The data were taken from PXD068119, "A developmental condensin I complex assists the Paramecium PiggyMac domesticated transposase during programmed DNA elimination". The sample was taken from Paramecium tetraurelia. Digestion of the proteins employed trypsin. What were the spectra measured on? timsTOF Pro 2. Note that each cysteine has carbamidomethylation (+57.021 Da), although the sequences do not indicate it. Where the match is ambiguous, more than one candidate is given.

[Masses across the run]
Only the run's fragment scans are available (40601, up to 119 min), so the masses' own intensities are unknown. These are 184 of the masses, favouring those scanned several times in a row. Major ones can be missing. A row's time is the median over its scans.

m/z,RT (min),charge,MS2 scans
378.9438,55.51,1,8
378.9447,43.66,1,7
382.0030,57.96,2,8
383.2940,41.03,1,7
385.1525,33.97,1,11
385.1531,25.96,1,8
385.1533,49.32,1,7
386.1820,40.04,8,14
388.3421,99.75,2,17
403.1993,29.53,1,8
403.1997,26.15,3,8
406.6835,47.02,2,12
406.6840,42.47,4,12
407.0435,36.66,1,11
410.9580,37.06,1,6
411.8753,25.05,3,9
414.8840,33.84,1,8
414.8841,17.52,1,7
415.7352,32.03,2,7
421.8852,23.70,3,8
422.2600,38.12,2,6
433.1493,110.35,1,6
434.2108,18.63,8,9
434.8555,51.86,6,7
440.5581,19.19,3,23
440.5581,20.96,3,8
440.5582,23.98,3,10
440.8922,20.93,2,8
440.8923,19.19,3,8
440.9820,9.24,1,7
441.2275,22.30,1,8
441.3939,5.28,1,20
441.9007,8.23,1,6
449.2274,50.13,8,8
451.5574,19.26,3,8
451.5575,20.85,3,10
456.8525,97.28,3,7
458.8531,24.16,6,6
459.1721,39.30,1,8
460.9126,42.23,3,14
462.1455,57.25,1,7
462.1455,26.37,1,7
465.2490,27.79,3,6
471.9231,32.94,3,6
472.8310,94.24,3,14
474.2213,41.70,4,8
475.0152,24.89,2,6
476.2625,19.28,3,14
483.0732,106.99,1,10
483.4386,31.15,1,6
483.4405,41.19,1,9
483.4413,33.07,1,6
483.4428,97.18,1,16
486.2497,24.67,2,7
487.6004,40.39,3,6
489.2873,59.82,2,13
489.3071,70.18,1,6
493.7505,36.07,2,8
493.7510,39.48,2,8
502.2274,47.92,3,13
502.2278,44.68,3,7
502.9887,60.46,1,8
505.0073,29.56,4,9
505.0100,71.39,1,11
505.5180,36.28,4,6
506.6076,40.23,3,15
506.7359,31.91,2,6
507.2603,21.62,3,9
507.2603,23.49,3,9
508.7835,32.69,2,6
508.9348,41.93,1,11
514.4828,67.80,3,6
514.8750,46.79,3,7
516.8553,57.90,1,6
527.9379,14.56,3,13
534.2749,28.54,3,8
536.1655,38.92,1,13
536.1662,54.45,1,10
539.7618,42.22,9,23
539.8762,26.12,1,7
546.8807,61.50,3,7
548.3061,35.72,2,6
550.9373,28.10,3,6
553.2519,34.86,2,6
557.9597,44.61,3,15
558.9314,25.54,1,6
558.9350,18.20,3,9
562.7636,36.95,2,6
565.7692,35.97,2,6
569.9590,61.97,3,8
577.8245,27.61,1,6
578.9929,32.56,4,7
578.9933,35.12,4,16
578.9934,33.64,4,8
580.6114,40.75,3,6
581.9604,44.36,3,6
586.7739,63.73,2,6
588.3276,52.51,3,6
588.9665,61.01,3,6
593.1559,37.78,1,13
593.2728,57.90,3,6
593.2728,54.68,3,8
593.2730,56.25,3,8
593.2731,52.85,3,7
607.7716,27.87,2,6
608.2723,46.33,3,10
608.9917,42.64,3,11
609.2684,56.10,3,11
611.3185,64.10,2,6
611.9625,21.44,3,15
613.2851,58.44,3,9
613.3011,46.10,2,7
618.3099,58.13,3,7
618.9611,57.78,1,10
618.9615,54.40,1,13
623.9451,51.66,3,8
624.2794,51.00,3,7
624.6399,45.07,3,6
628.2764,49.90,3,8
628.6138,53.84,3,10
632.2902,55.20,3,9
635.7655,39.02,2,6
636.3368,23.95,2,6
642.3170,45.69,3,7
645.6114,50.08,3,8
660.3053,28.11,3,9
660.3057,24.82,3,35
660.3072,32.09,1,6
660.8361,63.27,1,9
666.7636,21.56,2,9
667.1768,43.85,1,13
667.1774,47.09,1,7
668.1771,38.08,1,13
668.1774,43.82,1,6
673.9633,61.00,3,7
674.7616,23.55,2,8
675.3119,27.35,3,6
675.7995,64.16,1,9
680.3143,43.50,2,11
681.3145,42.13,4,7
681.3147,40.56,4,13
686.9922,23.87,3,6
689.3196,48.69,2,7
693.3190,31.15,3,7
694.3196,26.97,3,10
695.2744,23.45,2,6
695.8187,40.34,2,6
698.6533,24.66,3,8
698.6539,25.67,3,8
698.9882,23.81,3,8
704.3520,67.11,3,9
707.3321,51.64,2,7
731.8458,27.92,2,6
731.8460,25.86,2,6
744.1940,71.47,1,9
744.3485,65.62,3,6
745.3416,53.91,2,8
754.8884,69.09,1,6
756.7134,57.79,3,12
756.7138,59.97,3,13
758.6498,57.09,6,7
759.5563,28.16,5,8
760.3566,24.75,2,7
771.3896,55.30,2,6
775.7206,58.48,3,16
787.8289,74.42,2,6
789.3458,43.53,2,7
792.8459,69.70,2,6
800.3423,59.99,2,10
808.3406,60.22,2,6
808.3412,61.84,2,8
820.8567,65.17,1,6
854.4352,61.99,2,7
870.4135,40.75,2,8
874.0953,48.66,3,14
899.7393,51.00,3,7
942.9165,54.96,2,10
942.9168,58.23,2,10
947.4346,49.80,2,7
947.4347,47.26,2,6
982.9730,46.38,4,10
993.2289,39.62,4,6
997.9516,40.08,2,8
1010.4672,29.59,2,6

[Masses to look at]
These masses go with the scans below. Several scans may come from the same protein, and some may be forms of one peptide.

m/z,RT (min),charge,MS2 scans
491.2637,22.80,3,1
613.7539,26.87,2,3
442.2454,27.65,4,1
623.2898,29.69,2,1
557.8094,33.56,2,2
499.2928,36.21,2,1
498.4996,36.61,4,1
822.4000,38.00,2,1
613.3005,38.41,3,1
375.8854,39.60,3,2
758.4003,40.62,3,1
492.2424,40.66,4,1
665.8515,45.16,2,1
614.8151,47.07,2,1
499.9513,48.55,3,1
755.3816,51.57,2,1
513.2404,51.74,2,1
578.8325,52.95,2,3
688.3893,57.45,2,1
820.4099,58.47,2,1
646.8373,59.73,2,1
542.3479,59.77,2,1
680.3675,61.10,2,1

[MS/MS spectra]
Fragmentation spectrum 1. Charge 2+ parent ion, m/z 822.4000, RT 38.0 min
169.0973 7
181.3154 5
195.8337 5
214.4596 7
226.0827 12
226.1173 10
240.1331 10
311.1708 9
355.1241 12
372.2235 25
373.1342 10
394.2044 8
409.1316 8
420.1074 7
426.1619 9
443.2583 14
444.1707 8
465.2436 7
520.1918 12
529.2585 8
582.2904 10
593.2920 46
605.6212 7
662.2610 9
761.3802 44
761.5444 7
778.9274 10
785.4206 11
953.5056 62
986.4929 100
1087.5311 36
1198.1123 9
Match: ENEALTPQPAPYDAK
Chance of being right: 0.90
Runners-up: none in contention
From: Isopenicillin N synthase-like Fe(2+) 2OG dioxygenase domain-containing protein (GSPATT00026154001, A0EEU0)
Peak assignments: 593.2920: y5+, 761.3802: y7+, 986.4929: y9+, 1087.5311: y10+, 373.1342: b3+, 444.1707: b4+, 226.0827: b2-H2O+, 355.1241: b3-H2O+, 426.1619: b4-H2O+, 169.0973: int PA, 226.1173: int PQ, 394.2044: int PQPA

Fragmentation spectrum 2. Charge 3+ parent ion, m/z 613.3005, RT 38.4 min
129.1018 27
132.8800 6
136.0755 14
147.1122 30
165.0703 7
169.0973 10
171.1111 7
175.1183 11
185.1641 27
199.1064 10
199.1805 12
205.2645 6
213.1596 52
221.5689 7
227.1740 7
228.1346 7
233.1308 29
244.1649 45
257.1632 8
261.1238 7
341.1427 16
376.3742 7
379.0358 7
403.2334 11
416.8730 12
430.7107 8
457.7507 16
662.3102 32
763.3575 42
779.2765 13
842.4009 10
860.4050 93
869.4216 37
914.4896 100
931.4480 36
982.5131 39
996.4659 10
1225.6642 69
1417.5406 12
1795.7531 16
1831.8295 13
Match: M[Oxidation]QNGPHLLAPTGSDLDR
Chance of being right: 0.90
Runners-up: none in contention
From: Isopenicillin N synthase-like Fe(2+) 2OG dioxygenase domain-containing protein (GSPATT00026154001, A0EEU0)
Peak assignments: 175.1183: y1+, 403.2334: y3+, 662.3102: y6+, 763.3575: y7+, 860.4050: y8+, 430.7107: y8++, 931.4480: y9+, 341.1427: b6++, 842.4009: y8-H2O+, 914.4896: b9-CH4SO+

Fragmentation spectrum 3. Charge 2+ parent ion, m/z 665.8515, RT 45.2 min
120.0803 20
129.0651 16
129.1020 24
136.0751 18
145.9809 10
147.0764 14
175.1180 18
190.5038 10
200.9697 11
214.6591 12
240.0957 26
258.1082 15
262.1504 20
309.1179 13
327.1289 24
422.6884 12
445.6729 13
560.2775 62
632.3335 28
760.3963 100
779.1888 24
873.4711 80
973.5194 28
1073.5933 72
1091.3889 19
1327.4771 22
Match: EQSLLQEQLSR
Chance of being right: 0.99
Runners-up: none in contention
From: Protein kinase domain-containing protein (GSPATT00019974001, A0DTB4)
Peak assignments: 175.1180: y1+, 262.1504: y2+, 632.3335: y5+, 760.3963: y6+, 873.4711: y7+, 1073.5933: y9+, 258.1082: b2+, 240.0957: b2-H2O+, 327.1289: b3-H2O+

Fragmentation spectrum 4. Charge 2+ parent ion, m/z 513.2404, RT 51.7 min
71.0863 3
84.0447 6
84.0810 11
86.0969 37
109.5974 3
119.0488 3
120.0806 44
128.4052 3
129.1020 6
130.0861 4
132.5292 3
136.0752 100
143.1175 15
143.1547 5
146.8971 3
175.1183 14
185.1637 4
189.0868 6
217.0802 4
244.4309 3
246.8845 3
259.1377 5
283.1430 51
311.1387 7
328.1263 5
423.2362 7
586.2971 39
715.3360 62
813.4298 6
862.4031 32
Match: YFEYFTR
Chance of being right: 0.99
Runners-up: none in contention
From: Condensin-2 complex subunit H2 C-terminal domain-containing protein (GSPATT00010063001, A0CSM4)
Peak assignments: 175.1183: y1+, 423.2362: y3+, 586.2971: y4+, 715.3360: y5+, 862.4031: y6+, 311.1387: b2+, 259.1377: y2-NH3+, 283.1430: a2+, 84.0447: imm. E-H2O, 120.0806: imm. F, 136.0752: imm. Y

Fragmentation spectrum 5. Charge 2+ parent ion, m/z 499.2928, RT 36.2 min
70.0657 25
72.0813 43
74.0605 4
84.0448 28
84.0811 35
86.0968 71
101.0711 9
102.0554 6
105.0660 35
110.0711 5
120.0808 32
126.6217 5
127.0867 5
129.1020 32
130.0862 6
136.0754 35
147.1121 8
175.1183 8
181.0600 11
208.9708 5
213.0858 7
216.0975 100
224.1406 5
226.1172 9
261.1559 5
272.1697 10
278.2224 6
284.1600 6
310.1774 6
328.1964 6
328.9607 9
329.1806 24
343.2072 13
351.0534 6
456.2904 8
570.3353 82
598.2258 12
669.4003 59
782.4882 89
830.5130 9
Match: SQLVNIAPR
Chance of being right: 0.99
Runners-up: none in contention
From: DNA ligase (PtLigIV_1, Q3SE75)
Peak assignments: 175.1183: y1+, 272.1697: y2+, 343.2072: y3+, 456.2904: y4+, 570.3353: y5+, 669.4003: y6+, 782.4882: y7+, 216.0975: b2+, 329.1806: b3+, 70.0657: imm. P, 72.0813: imm. V, 84.0448: imm. Q-NH3, 86.0968: imm. L/I, 101.0711: imm. Q

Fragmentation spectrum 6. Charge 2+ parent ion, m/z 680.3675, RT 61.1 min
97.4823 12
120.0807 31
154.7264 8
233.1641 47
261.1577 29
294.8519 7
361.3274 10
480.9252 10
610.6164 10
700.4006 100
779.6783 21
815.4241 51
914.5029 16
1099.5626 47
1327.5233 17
Match: FLANVDPVDTIR
Chance of being right: 0.90
Runners-up: none in contention
From: Glucose-6-phosphate isomerase (GSPATT00011294001, A0CXZ5)
Peak assignments: 700.4006: y6+, 815.4241: y7+, 914.5029: y8+, 1099.5626: y10+, 261.1577: b2+, 233.1641: a2+, 120.0807: imm. F

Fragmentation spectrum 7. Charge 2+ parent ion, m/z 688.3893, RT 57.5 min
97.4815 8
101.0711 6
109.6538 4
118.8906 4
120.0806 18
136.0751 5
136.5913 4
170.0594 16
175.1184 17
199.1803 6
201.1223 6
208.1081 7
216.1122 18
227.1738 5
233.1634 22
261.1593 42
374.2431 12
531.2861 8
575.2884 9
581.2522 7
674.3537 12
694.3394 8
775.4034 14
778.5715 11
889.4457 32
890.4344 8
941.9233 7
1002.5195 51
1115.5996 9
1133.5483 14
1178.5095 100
Match: FLILNTVGNTQR
Chance of being right: 0.99
Runners-up: none in contention
From: Condensin-2 complex subunit H2 C-terminal domain-containing protein (GSPATT00010063001, A0CSM4)
Peak assignments: 175.1184: y1+, 575.2884: y5+, 674.3537: y6+, 775.4034: y7+, 889.4457: y8+, 261.1593: b2+, 374.2431: b3+, 233.1634: a2+, 199.1803: int LI-CO, 201.1223: int TV, 227.1738: int LI, 101.0711: imm. Q, 120.0806: imm. F

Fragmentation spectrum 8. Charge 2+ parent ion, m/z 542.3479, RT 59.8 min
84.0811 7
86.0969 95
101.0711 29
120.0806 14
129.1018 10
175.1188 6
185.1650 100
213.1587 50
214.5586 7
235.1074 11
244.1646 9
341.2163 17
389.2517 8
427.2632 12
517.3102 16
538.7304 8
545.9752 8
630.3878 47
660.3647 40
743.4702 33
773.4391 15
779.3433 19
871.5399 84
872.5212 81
Match: LVQLLQTLR
Chance of being right: 0.99
Runners-up: none in contention
From: Trichocyst matrix protein (GSPATT00028047001, A0BEP7)
Peak assignments: 175.1188: y1+, 389.2517: y3+, 517.3102: y4+, 630.3878: y5+, 743.4702: y6+, 871.5399: y7+, 213.1587: b2+, 341.2163: b3+, 427.2632: y7-H2O++, 185.1650: a2+, 86.0969: imm. L/I, 101.0711: imm. Q

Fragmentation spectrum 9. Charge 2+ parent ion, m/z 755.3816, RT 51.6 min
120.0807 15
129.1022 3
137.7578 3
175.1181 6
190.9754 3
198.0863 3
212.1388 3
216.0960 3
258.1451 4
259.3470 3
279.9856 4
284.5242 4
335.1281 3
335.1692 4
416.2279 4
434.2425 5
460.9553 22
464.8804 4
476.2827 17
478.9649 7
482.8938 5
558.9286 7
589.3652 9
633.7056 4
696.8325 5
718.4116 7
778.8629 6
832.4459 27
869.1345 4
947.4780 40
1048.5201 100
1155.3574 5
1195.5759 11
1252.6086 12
Match: VGTGFTDNELSTIR
Chance of being right: 0.99
Runners-up: none in contention
From: DNA ligase (PtLigIV_1, Q3SE75)
Peak assignments: 175.1181: y1+, 476.2827: y4+, 589.3652: y5+, 718.4116: y6+, 832.4459: y7+, 947.4780: y8+, 1048.5201: y9+, 1195.5759: y10+, 1252.6086: y11+, 258.1451: b3+, 696.8325: y13-H2O++, 129.1022: a2+, 198.0863: int GTG-H2O, 216.0960: int GTG, 120.0807: imm. F

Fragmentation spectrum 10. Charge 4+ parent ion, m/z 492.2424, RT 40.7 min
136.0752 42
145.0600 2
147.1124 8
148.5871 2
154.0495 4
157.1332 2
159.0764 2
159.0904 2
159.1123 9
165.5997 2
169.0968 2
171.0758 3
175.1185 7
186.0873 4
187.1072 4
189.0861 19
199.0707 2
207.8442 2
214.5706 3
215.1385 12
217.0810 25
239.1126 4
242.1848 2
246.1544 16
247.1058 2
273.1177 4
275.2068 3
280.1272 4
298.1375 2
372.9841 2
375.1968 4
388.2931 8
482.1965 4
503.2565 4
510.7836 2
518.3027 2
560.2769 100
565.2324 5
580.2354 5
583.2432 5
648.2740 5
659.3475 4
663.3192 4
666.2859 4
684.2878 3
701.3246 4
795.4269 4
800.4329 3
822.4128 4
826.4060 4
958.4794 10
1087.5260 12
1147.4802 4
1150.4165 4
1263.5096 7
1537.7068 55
Match: VSELPDTHEYYEDLKK
Chance of being right: 0.99
Runners-up: none in contention
From: a variant or close relative of 60S acidic ribosomal protein P0 (GSPATT00037919001, A0CFB3)
Peak assignments: 147.1124: y1+, 275.2068: y2+, 388.2931: y3+, 795.4269: y6+, 958.4794: y7+, 1087.5260: y8+, 663.3192: y10++, 1537.7068: y12+, 187.1072: b2+, 169.0968: b2-H2O+, 298.1375: b3-H2O+, 159.1123: a2+, 580.2354: int PDTHE, 136.0752: imm. Y

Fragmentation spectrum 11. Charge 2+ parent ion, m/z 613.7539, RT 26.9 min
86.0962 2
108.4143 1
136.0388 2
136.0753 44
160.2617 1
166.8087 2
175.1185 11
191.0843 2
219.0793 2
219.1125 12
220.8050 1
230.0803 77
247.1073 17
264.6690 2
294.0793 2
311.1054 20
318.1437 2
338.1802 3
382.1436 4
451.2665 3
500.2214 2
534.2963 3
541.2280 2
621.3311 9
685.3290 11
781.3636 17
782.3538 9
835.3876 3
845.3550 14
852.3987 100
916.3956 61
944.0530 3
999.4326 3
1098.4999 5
Match: YM[Oxidation]ACSM[Oxidation]LYR
Chance of being right: 0.99
Runners-up: none in contention
From: Tubulin alpha chain (alphaPT2, Q94713)
Peak assignments: 175.1185: y1+, 338.1802: y2+, 451.2665: y3+, 685.3290: y5+, 845.3550: y6+, 916.3956: y7+, 311.1054: b2+, 382.1436: b3+, 621.3311: y5-CH4SO+, 781.3636: y6-CH4SO+, 852.3987: y7-CH4SO+, 999.4326: y8-CH4SO+, 247.1073: b2-CH4SO+, 318.1437: b3-CH4SO+, 86.0962: imm. L/I, 136.0753: imm. Y

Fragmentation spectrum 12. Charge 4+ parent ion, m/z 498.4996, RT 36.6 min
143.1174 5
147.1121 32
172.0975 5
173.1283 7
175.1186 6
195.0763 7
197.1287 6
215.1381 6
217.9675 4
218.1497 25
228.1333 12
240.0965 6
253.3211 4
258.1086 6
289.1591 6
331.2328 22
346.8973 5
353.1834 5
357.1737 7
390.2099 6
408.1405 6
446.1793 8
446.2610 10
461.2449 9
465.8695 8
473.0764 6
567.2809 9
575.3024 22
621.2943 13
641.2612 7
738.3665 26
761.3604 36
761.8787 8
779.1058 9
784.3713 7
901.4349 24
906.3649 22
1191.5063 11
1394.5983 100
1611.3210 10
Match: VQELPKEHEYYEDLAK
Chance of being right: 0.99
Runners-up: none in contention
From: 60S acidic ribosomal protein P0 (GSPATT00037919001, A0CFB3)
Peak assignments: 147.1121: y1+, 218.1497: y2+, 331.2328: y3+, 446.2610: y4+, 575.3024: y5+, 738.3665: y6+, 901.4349: y7+, 761.3604: y12++, 228.1333: b2+, 357.1737: b3+, 240.0965: int QE-H2O, 258.1086: int QE, 408.1405: int YED, 621.2943: int PKEHE

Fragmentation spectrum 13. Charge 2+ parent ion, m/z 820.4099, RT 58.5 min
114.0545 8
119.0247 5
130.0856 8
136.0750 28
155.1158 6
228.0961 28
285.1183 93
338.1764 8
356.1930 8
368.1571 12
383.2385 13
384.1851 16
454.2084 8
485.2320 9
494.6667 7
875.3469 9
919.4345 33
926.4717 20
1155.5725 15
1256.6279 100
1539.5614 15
Match: [Acetyl]-ANGVTTQWEDIHVK
Chance of being right: 0.99
Runners-up: none in contention
From: Phosducin domain-containing protein (GSPATT00027250001, A0EHY2)
Peak assignments: 383.2385: y3+, 926.4717: y7+, 1155.5725: y9+, 1256.6279: y10+, 114.0545: b1+, 228.0961: b2+, 285.1183: b3+, 384.1851: b4+, 485.2320: b5+, 130.0856: y1-NH3+, 356.1930: a4+

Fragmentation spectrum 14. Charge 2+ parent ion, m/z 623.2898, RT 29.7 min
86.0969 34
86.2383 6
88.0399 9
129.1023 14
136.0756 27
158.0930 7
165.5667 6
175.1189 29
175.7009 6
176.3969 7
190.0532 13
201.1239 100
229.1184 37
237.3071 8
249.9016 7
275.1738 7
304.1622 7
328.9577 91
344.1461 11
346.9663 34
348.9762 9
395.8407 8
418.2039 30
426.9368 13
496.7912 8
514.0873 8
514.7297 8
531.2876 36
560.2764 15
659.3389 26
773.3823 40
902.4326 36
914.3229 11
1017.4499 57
Match: DLDENQLNER
Chance of being right: 0.99
Runners-up: none in contention
From: proline--tRNA ligase (GSPATT00000999001, A0CKG8)
Peak assignments: 175.1189: y1+, 304.1622: y2+, 418.2039: y3+, 531.2876: y4+, 659.3389: y5+, 773.3823: y6+, 902.4326: y7+, 1017.4499: y8+, 229.1184: b2+, 344.1461: b3+, 158.0930: y1-NH3+, 88.0399: a1+, 201.1239: a2+, 86.0969: imm. L/I

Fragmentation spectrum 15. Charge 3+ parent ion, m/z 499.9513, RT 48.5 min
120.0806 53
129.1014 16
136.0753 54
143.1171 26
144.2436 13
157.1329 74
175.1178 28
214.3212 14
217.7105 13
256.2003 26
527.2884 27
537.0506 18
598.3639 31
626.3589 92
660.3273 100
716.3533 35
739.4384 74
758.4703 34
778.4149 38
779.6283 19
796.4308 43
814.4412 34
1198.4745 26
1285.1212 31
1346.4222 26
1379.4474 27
Match: RQELVLVNELER
Chance of being right: 0.90
Runners-up: none in contention
From: Trichocyst matrix protein (GSPATT00028047001, A0BEP7)
Peak assignments: 175.1178: y1+, 660.3273: y5+, 527.2884: b4+, 626.3589: b5+, 739.4384: b6+, 598.3639: a5+

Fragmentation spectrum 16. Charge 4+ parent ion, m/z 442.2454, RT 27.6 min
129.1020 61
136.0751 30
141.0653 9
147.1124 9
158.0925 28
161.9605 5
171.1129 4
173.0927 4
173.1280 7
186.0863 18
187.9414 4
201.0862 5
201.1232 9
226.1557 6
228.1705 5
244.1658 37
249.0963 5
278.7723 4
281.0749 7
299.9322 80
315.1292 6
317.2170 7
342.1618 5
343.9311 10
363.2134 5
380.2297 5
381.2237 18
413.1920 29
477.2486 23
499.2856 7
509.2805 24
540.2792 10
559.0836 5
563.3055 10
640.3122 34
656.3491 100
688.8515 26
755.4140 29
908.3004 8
Match: NAEVVKPTATVFQHPK
Chance of being right: 0.99
Runners-up: none in contention
From: a variant or close relative of 60S ribosomal protein L21 (GSPATT00037157001, A0CC56)
Peak assignments: 147.1124: y1+, 244.1658: y2+, 381.2237: y3+, 509.2805: y4+, 656.3491: y5+, 755.4140: y6+, 563.3055: y10++, 186.0863: b2+, 315.1292: b3+, 129.1020: y1-H2O+, 226.1557: y2-H2O+, 363.2134: y3-H2O+, 158.0925: a2+, 413.1920: int FQH

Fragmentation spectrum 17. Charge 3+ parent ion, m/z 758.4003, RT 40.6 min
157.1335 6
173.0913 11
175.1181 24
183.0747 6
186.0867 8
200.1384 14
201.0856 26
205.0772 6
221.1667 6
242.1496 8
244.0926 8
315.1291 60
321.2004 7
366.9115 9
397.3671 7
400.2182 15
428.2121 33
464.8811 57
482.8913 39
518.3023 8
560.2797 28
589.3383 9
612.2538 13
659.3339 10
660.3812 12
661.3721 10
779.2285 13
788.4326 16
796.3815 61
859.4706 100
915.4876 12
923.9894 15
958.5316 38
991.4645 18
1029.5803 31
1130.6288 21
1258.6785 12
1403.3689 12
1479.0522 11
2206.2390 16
Match: AENLQGTISTQTAVAQAATNKR
Chance of being right: 0.99
Runners-up: none in contention
From: Trichocyst matrix protein (GSPATT00028047001, A0BEP7)
Peak assignments: 175.1181: y1+, 518.3023: y4+, 589.3383: y5+, 660.3812: y6+, 788.4326: y7+, 859.4706: y8+, 958.5316: y9+, 1029.5803: y10+, 1130.6288: y11+, 1258.6785: y12+, 201.0856: b2+, 315.1291: b3+, 428.2121: b4+, 183.0747: b2-H2O+, 173.0913: a2+, 400.2182: a4+, 186.0867: int QG, 242.1496: int LQ, 244.0926: int EN

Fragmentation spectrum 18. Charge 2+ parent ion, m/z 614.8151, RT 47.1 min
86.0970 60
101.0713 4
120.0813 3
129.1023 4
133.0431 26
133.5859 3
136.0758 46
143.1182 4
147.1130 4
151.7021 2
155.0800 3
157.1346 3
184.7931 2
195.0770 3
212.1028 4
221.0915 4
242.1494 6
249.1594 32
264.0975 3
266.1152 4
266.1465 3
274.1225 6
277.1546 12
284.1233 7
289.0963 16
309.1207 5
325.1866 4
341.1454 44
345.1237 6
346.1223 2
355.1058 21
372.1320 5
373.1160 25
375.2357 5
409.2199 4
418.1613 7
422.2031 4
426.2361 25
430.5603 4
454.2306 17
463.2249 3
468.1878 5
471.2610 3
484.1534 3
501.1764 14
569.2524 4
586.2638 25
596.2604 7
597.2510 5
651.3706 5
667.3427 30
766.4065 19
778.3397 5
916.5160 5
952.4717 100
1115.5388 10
Match: LYGEVYEISR
Chance of being right: 0.95
Runners-up: none in contention
From: Phosducin domain-containing protein (GSPATT00027250001, A0EHY2)
Peak assignments: 375.2357: y3+, 667.3427: y5+, 766.4065: y6+, 952.4717: y8+, 1115.5388: y9+, 277.1546: b2+, 463.2249: b4+, 249.1594: a2+, 221.0915: int YG, 86.0970: imm. L/I, 136.0758: imm. Y

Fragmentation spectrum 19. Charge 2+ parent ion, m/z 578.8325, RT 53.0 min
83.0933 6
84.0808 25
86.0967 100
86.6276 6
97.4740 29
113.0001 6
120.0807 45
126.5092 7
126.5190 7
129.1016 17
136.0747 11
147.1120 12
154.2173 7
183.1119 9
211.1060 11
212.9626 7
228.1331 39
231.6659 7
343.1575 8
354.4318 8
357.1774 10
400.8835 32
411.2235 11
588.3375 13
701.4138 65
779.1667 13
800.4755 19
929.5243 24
Match: LNEVLQELAK
Chance of being right: 0.99
Runners-up: none in contention
From: Phosducin domain-containing protein (GSPATT00027250001, A0EHY2)
Peak assignments: 147.1120: y1+, 588.3375: y5+, 701.4138: y6+, 800.4755: y7+, 929.5243: y8+, 228.1331: b2+, 357.1774: b3+, 129.1016: y1-H2O+, 211.1060: b2-NH3+, 343.1575: int NEV, 84.0808: imm. K-NH3, 86.0967: imm. L/I

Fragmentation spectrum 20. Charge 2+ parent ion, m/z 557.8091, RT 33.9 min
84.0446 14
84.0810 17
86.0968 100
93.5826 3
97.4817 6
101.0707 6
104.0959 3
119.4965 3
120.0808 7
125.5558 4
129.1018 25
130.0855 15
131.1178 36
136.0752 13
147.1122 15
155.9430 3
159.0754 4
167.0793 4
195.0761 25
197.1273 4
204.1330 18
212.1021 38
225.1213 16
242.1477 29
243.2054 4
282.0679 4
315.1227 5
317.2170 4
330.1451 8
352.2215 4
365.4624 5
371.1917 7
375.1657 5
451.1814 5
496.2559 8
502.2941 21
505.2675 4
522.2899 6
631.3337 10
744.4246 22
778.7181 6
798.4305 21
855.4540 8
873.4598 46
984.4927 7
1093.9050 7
Match: LQELEGQLGK
Chance of being right: 0.99
Runners-up: none in contention
From: Myb-like domain-containing protein (GSPATT00014237001, A0D8A3)
Peak assignments: 147.1122: y1+, 204.1330: y2+, 317.2170: y3+, 502.2941: y5+, 631.3337: y6+, 744.4246: y7+, 873.4598: y8+, 242.1477: b2+, 371.1917: b3+, 129.1018: y1-H2O+, 130.0855: y1-NH3+, 855.4540: y8-H2O+, 984.4927: y9-NH3+, 225.1213: b2-NH3+, 84.0446: imm. E-H2O, 84.0810: imm. K-NH3, 86.0968: imm. L/I, 101.0707: imm. Q

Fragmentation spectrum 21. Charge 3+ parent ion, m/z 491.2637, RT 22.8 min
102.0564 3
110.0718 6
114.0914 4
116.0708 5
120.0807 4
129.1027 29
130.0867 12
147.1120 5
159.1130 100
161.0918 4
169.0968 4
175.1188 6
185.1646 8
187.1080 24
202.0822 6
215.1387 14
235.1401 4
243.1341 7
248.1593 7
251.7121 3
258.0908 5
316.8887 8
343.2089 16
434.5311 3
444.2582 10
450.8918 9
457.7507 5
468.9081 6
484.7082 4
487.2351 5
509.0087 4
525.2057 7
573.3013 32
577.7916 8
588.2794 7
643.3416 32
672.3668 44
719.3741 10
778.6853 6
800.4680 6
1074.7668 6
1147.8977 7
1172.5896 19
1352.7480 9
Match: SVIEENKVETPAR
Chance of being right: 0.99
Runners-up: none in contention
From: a variant or close relative of 60S acidic ribosomal protein P0 (GSPATT00037919001, A0CFB3)
Peak assignments: 175.1188: y1+, 343.2089: y3+, 444.2582: y4+, 573.3013: y5+, 672.3668: y6+, 800.4680: y7+, 1172.5896: y10+, 643.3416: y11++, 187.1080: b2+, 577.7916: y10-H2O++, 169.0968: b2-H2O+, 159.1130: a2+, 215.1387: int IE-CO, 243.1341: int IE, 102.0564: imm. E

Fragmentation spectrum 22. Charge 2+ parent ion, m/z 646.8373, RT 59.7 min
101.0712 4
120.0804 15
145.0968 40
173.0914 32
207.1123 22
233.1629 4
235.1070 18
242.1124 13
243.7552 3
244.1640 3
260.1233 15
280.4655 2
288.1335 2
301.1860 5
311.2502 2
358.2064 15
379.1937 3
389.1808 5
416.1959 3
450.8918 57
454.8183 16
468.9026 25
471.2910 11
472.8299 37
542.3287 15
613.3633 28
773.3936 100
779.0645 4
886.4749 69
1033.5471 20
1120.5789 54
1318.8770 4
Match: TASFLCAALGGPK
Chance of being right: 0.99
Runners-up: none in contention
From: Group 1 truncated hemoglobin (GSPATT00019583001, Q3SEB2)
Peak assignments: 244.1640: y2+, 301.1860: y3+, 358.2064: y4+, 471.2910: y5+, 542.3287: y6+, 613.3633: y7+, 773.3936: y8+, 886.4749: y9+, 1033.5471: y10+, 1120.5789: y11+, 173.0914: b2+, 260.1233: b3+, 242.1124: b3-H2O+, 389.1808: b4-H2O+, 145.0968: a2+, 207.1123: int SF-CO, 235.1070: int SF, 416.1959: int LCAA, 120.0804: imm. F

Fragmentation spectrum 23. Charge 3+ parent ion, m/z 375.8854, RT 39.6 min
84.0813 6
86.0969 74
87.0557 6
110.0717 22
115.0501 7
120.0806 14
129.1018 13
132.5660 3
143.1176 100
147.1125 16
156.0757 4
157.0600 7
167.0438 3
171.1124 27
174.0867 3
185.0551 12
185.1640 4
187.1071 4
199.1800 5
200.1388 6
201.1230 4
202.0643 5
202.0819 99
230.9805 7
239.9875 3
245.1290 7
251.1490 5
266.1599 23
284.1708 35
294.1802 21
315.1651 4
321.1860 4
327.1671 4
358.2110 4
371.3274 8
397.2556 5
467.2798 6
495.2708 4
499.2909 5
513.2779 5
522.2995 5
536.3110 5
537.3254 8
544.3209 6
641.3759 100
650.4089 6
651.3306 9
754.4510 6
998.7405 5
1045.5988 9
Match: AVSNIPFIHK
Chance of being right: 0.99
Runners-up: none in contention
From: Phosducin domain-containing protein (GSPATT00027250001, A0EHY2)
Peak assignments: 147.1125: y1+, 284.1708: y2+, 397.2556: y3+, 544.3209: y4+, 641.3759: y5+, 754.4510: y6+, 171.1124: b2+, 129.1018: y1-H2O+, 266.1599: y2-H2O+, 143.1176: a2+, 174.0867: int SN-CO, 187.1071: int VS, 202.0819: int SN, 245.1290: int PF, 251.1490: int IH, 315.1651: int SNI, 358.2110: int IPF, 495.2708: int PFIH, 84.0813: imm. K-NH3, 86.0969: imm. L/I, 87.0557: imm. N, 110.0717: imm. H, 120.0806: imm. F

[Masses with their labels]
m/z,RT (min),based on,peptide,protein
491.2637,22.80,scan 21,SVIEENKVETPAR,a variant or close relative of 60S acidic ribosomal protein P0 (A0CFB3)
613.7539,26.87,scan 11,YM[Oxidation]ACSM[Oxidation]LYR,alphaPT2
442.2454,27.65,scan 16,NAEVVKPTATVFQHPK,a variant or close relative of 60S ribosomal protein L21 (A0CC56)
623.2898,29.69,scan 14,DLDENQLNER,proline--tRNA ligase (A0CKG8)
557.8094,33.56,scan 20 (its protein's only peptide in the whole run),LQELEGQLGK,Myb-like domain-containing protein (A0D8A3) (rests on one peptide)
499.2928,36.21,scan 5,SQLVNIAPR,DNA ligase (Q3SE75)
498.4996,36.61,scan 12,VQELPKEHEYYEDLAK,60S acidic ribosomal protein P0 (A0CFB3)
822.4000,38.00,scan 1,ENEALTPQPAPYDAK,Isopenicillin N synthase-like Fe(2+) 2OG dioxygenase domain-containing protein (A0EEU0)
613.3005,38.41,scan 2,M[Oxidation]QNGPHLLAPTGSDLDR,Isopenicillin N synthase-like Fe(2+) 2OG dioxygenase domain-containing protein (A0EEU0)
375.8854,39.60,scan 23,AVSNIPFIHK,Phosducin domain-containing protein (A0EHY2)
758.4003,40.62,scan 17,AENLQGTISTQTAVAQAATNKR,Trichocyst matrix protein (A0BEP7)
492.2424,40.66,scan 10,VSELPDTHEYYEDLKK,a variant or close relative of 60S acidic ribosomal protein P0 (A0CFB3)
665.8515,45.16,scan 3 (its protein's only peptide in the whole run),EQSLLQEQLSR,Protein kinase domain-containing protein (A0DTB4) (rests on one peptide)
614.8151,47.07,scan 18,LYGEVYEISR,Phosducin domain-containing protein (A0EHY2)
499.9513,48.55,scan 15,RQELVLVNELER,Trichocyst matrix protein (A0BEP7)
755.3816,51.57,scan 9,VGTGFTDNELSTIR,DNA ligase (Q3SE75)
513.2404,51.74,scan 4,YFEYFTR,Condensin-2 complex subunit H2 C-terminal domain-containing protein (A0CSM4)
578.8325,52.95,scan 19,LNEVLQELAK,Phosducin domain-containing protein (A0EHY2)
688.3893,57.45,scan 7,FLILNTVGNTQR,Condensin-2 complex subunit H2 C-terminal domain-containing protein (A0CSM4)
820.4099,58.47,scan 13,[Acetyl]-ANGVTTQWEDIHVK,Phosducin domain-containing protein (A0EHY2)
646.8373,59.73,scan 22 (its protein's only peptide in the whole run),TASFLCAALGGPK,Group 1 truncated hemoglobin (Q3SEB2) (rests on one peptide)
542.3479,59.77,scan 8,LVQLLQTLR,Trichocyst matrix protein (A0BEP7)
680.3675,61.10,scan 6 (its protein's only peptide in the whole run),FLANVDPVDTIR,Glucose-6-phosphate isomerase (A0CXZ5) (rests on one peptide)

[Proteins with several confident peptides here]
- Scans 1 and 2: 2 peptides of Isopenicillin N synthase-like Fe(2+) 2OG dioxygenase domain-containing protein (GSPATT00026154001, A0EEU0). These scans cover residues 116-130 and 199-215 of its 357 residues.
- Scans 4 and 7: 2 peptides of Condensin-2 complex subunit H2 C-terminal domain-containing protein (GSPATT00010063001, A0CSM4). These scans cover residues 543-554 and 578-584 of its 750 residues.
- Scans 5 and 9: 2 peptides of DNA ligase (PtLigIV_1, Q3SE75). These scans cover residues 541-554 and 790-798 of its 957 residues.
- Scans 8, 15 and 17: 3 peptides of Trichocyst matrix protein (GSPATT00028047001, A0BEP7). These scans cover residues 225-233, 279-300 and 329-340 of its 350 residues.
- Scans 10, 12 and 21: 3 peptides of 60S acidic ribosomal protein P0 (GSPATT00037919001, A0CFB3) or of its close relatives.
- Scans 13, 18, 19 and 23: 4 peptides of Phosducin domain-containing protein (GSPATT00027250001, A0EHY2). These scans cover residues 2-15, 75-84, 115-124 and 159-168 of its 235 residues.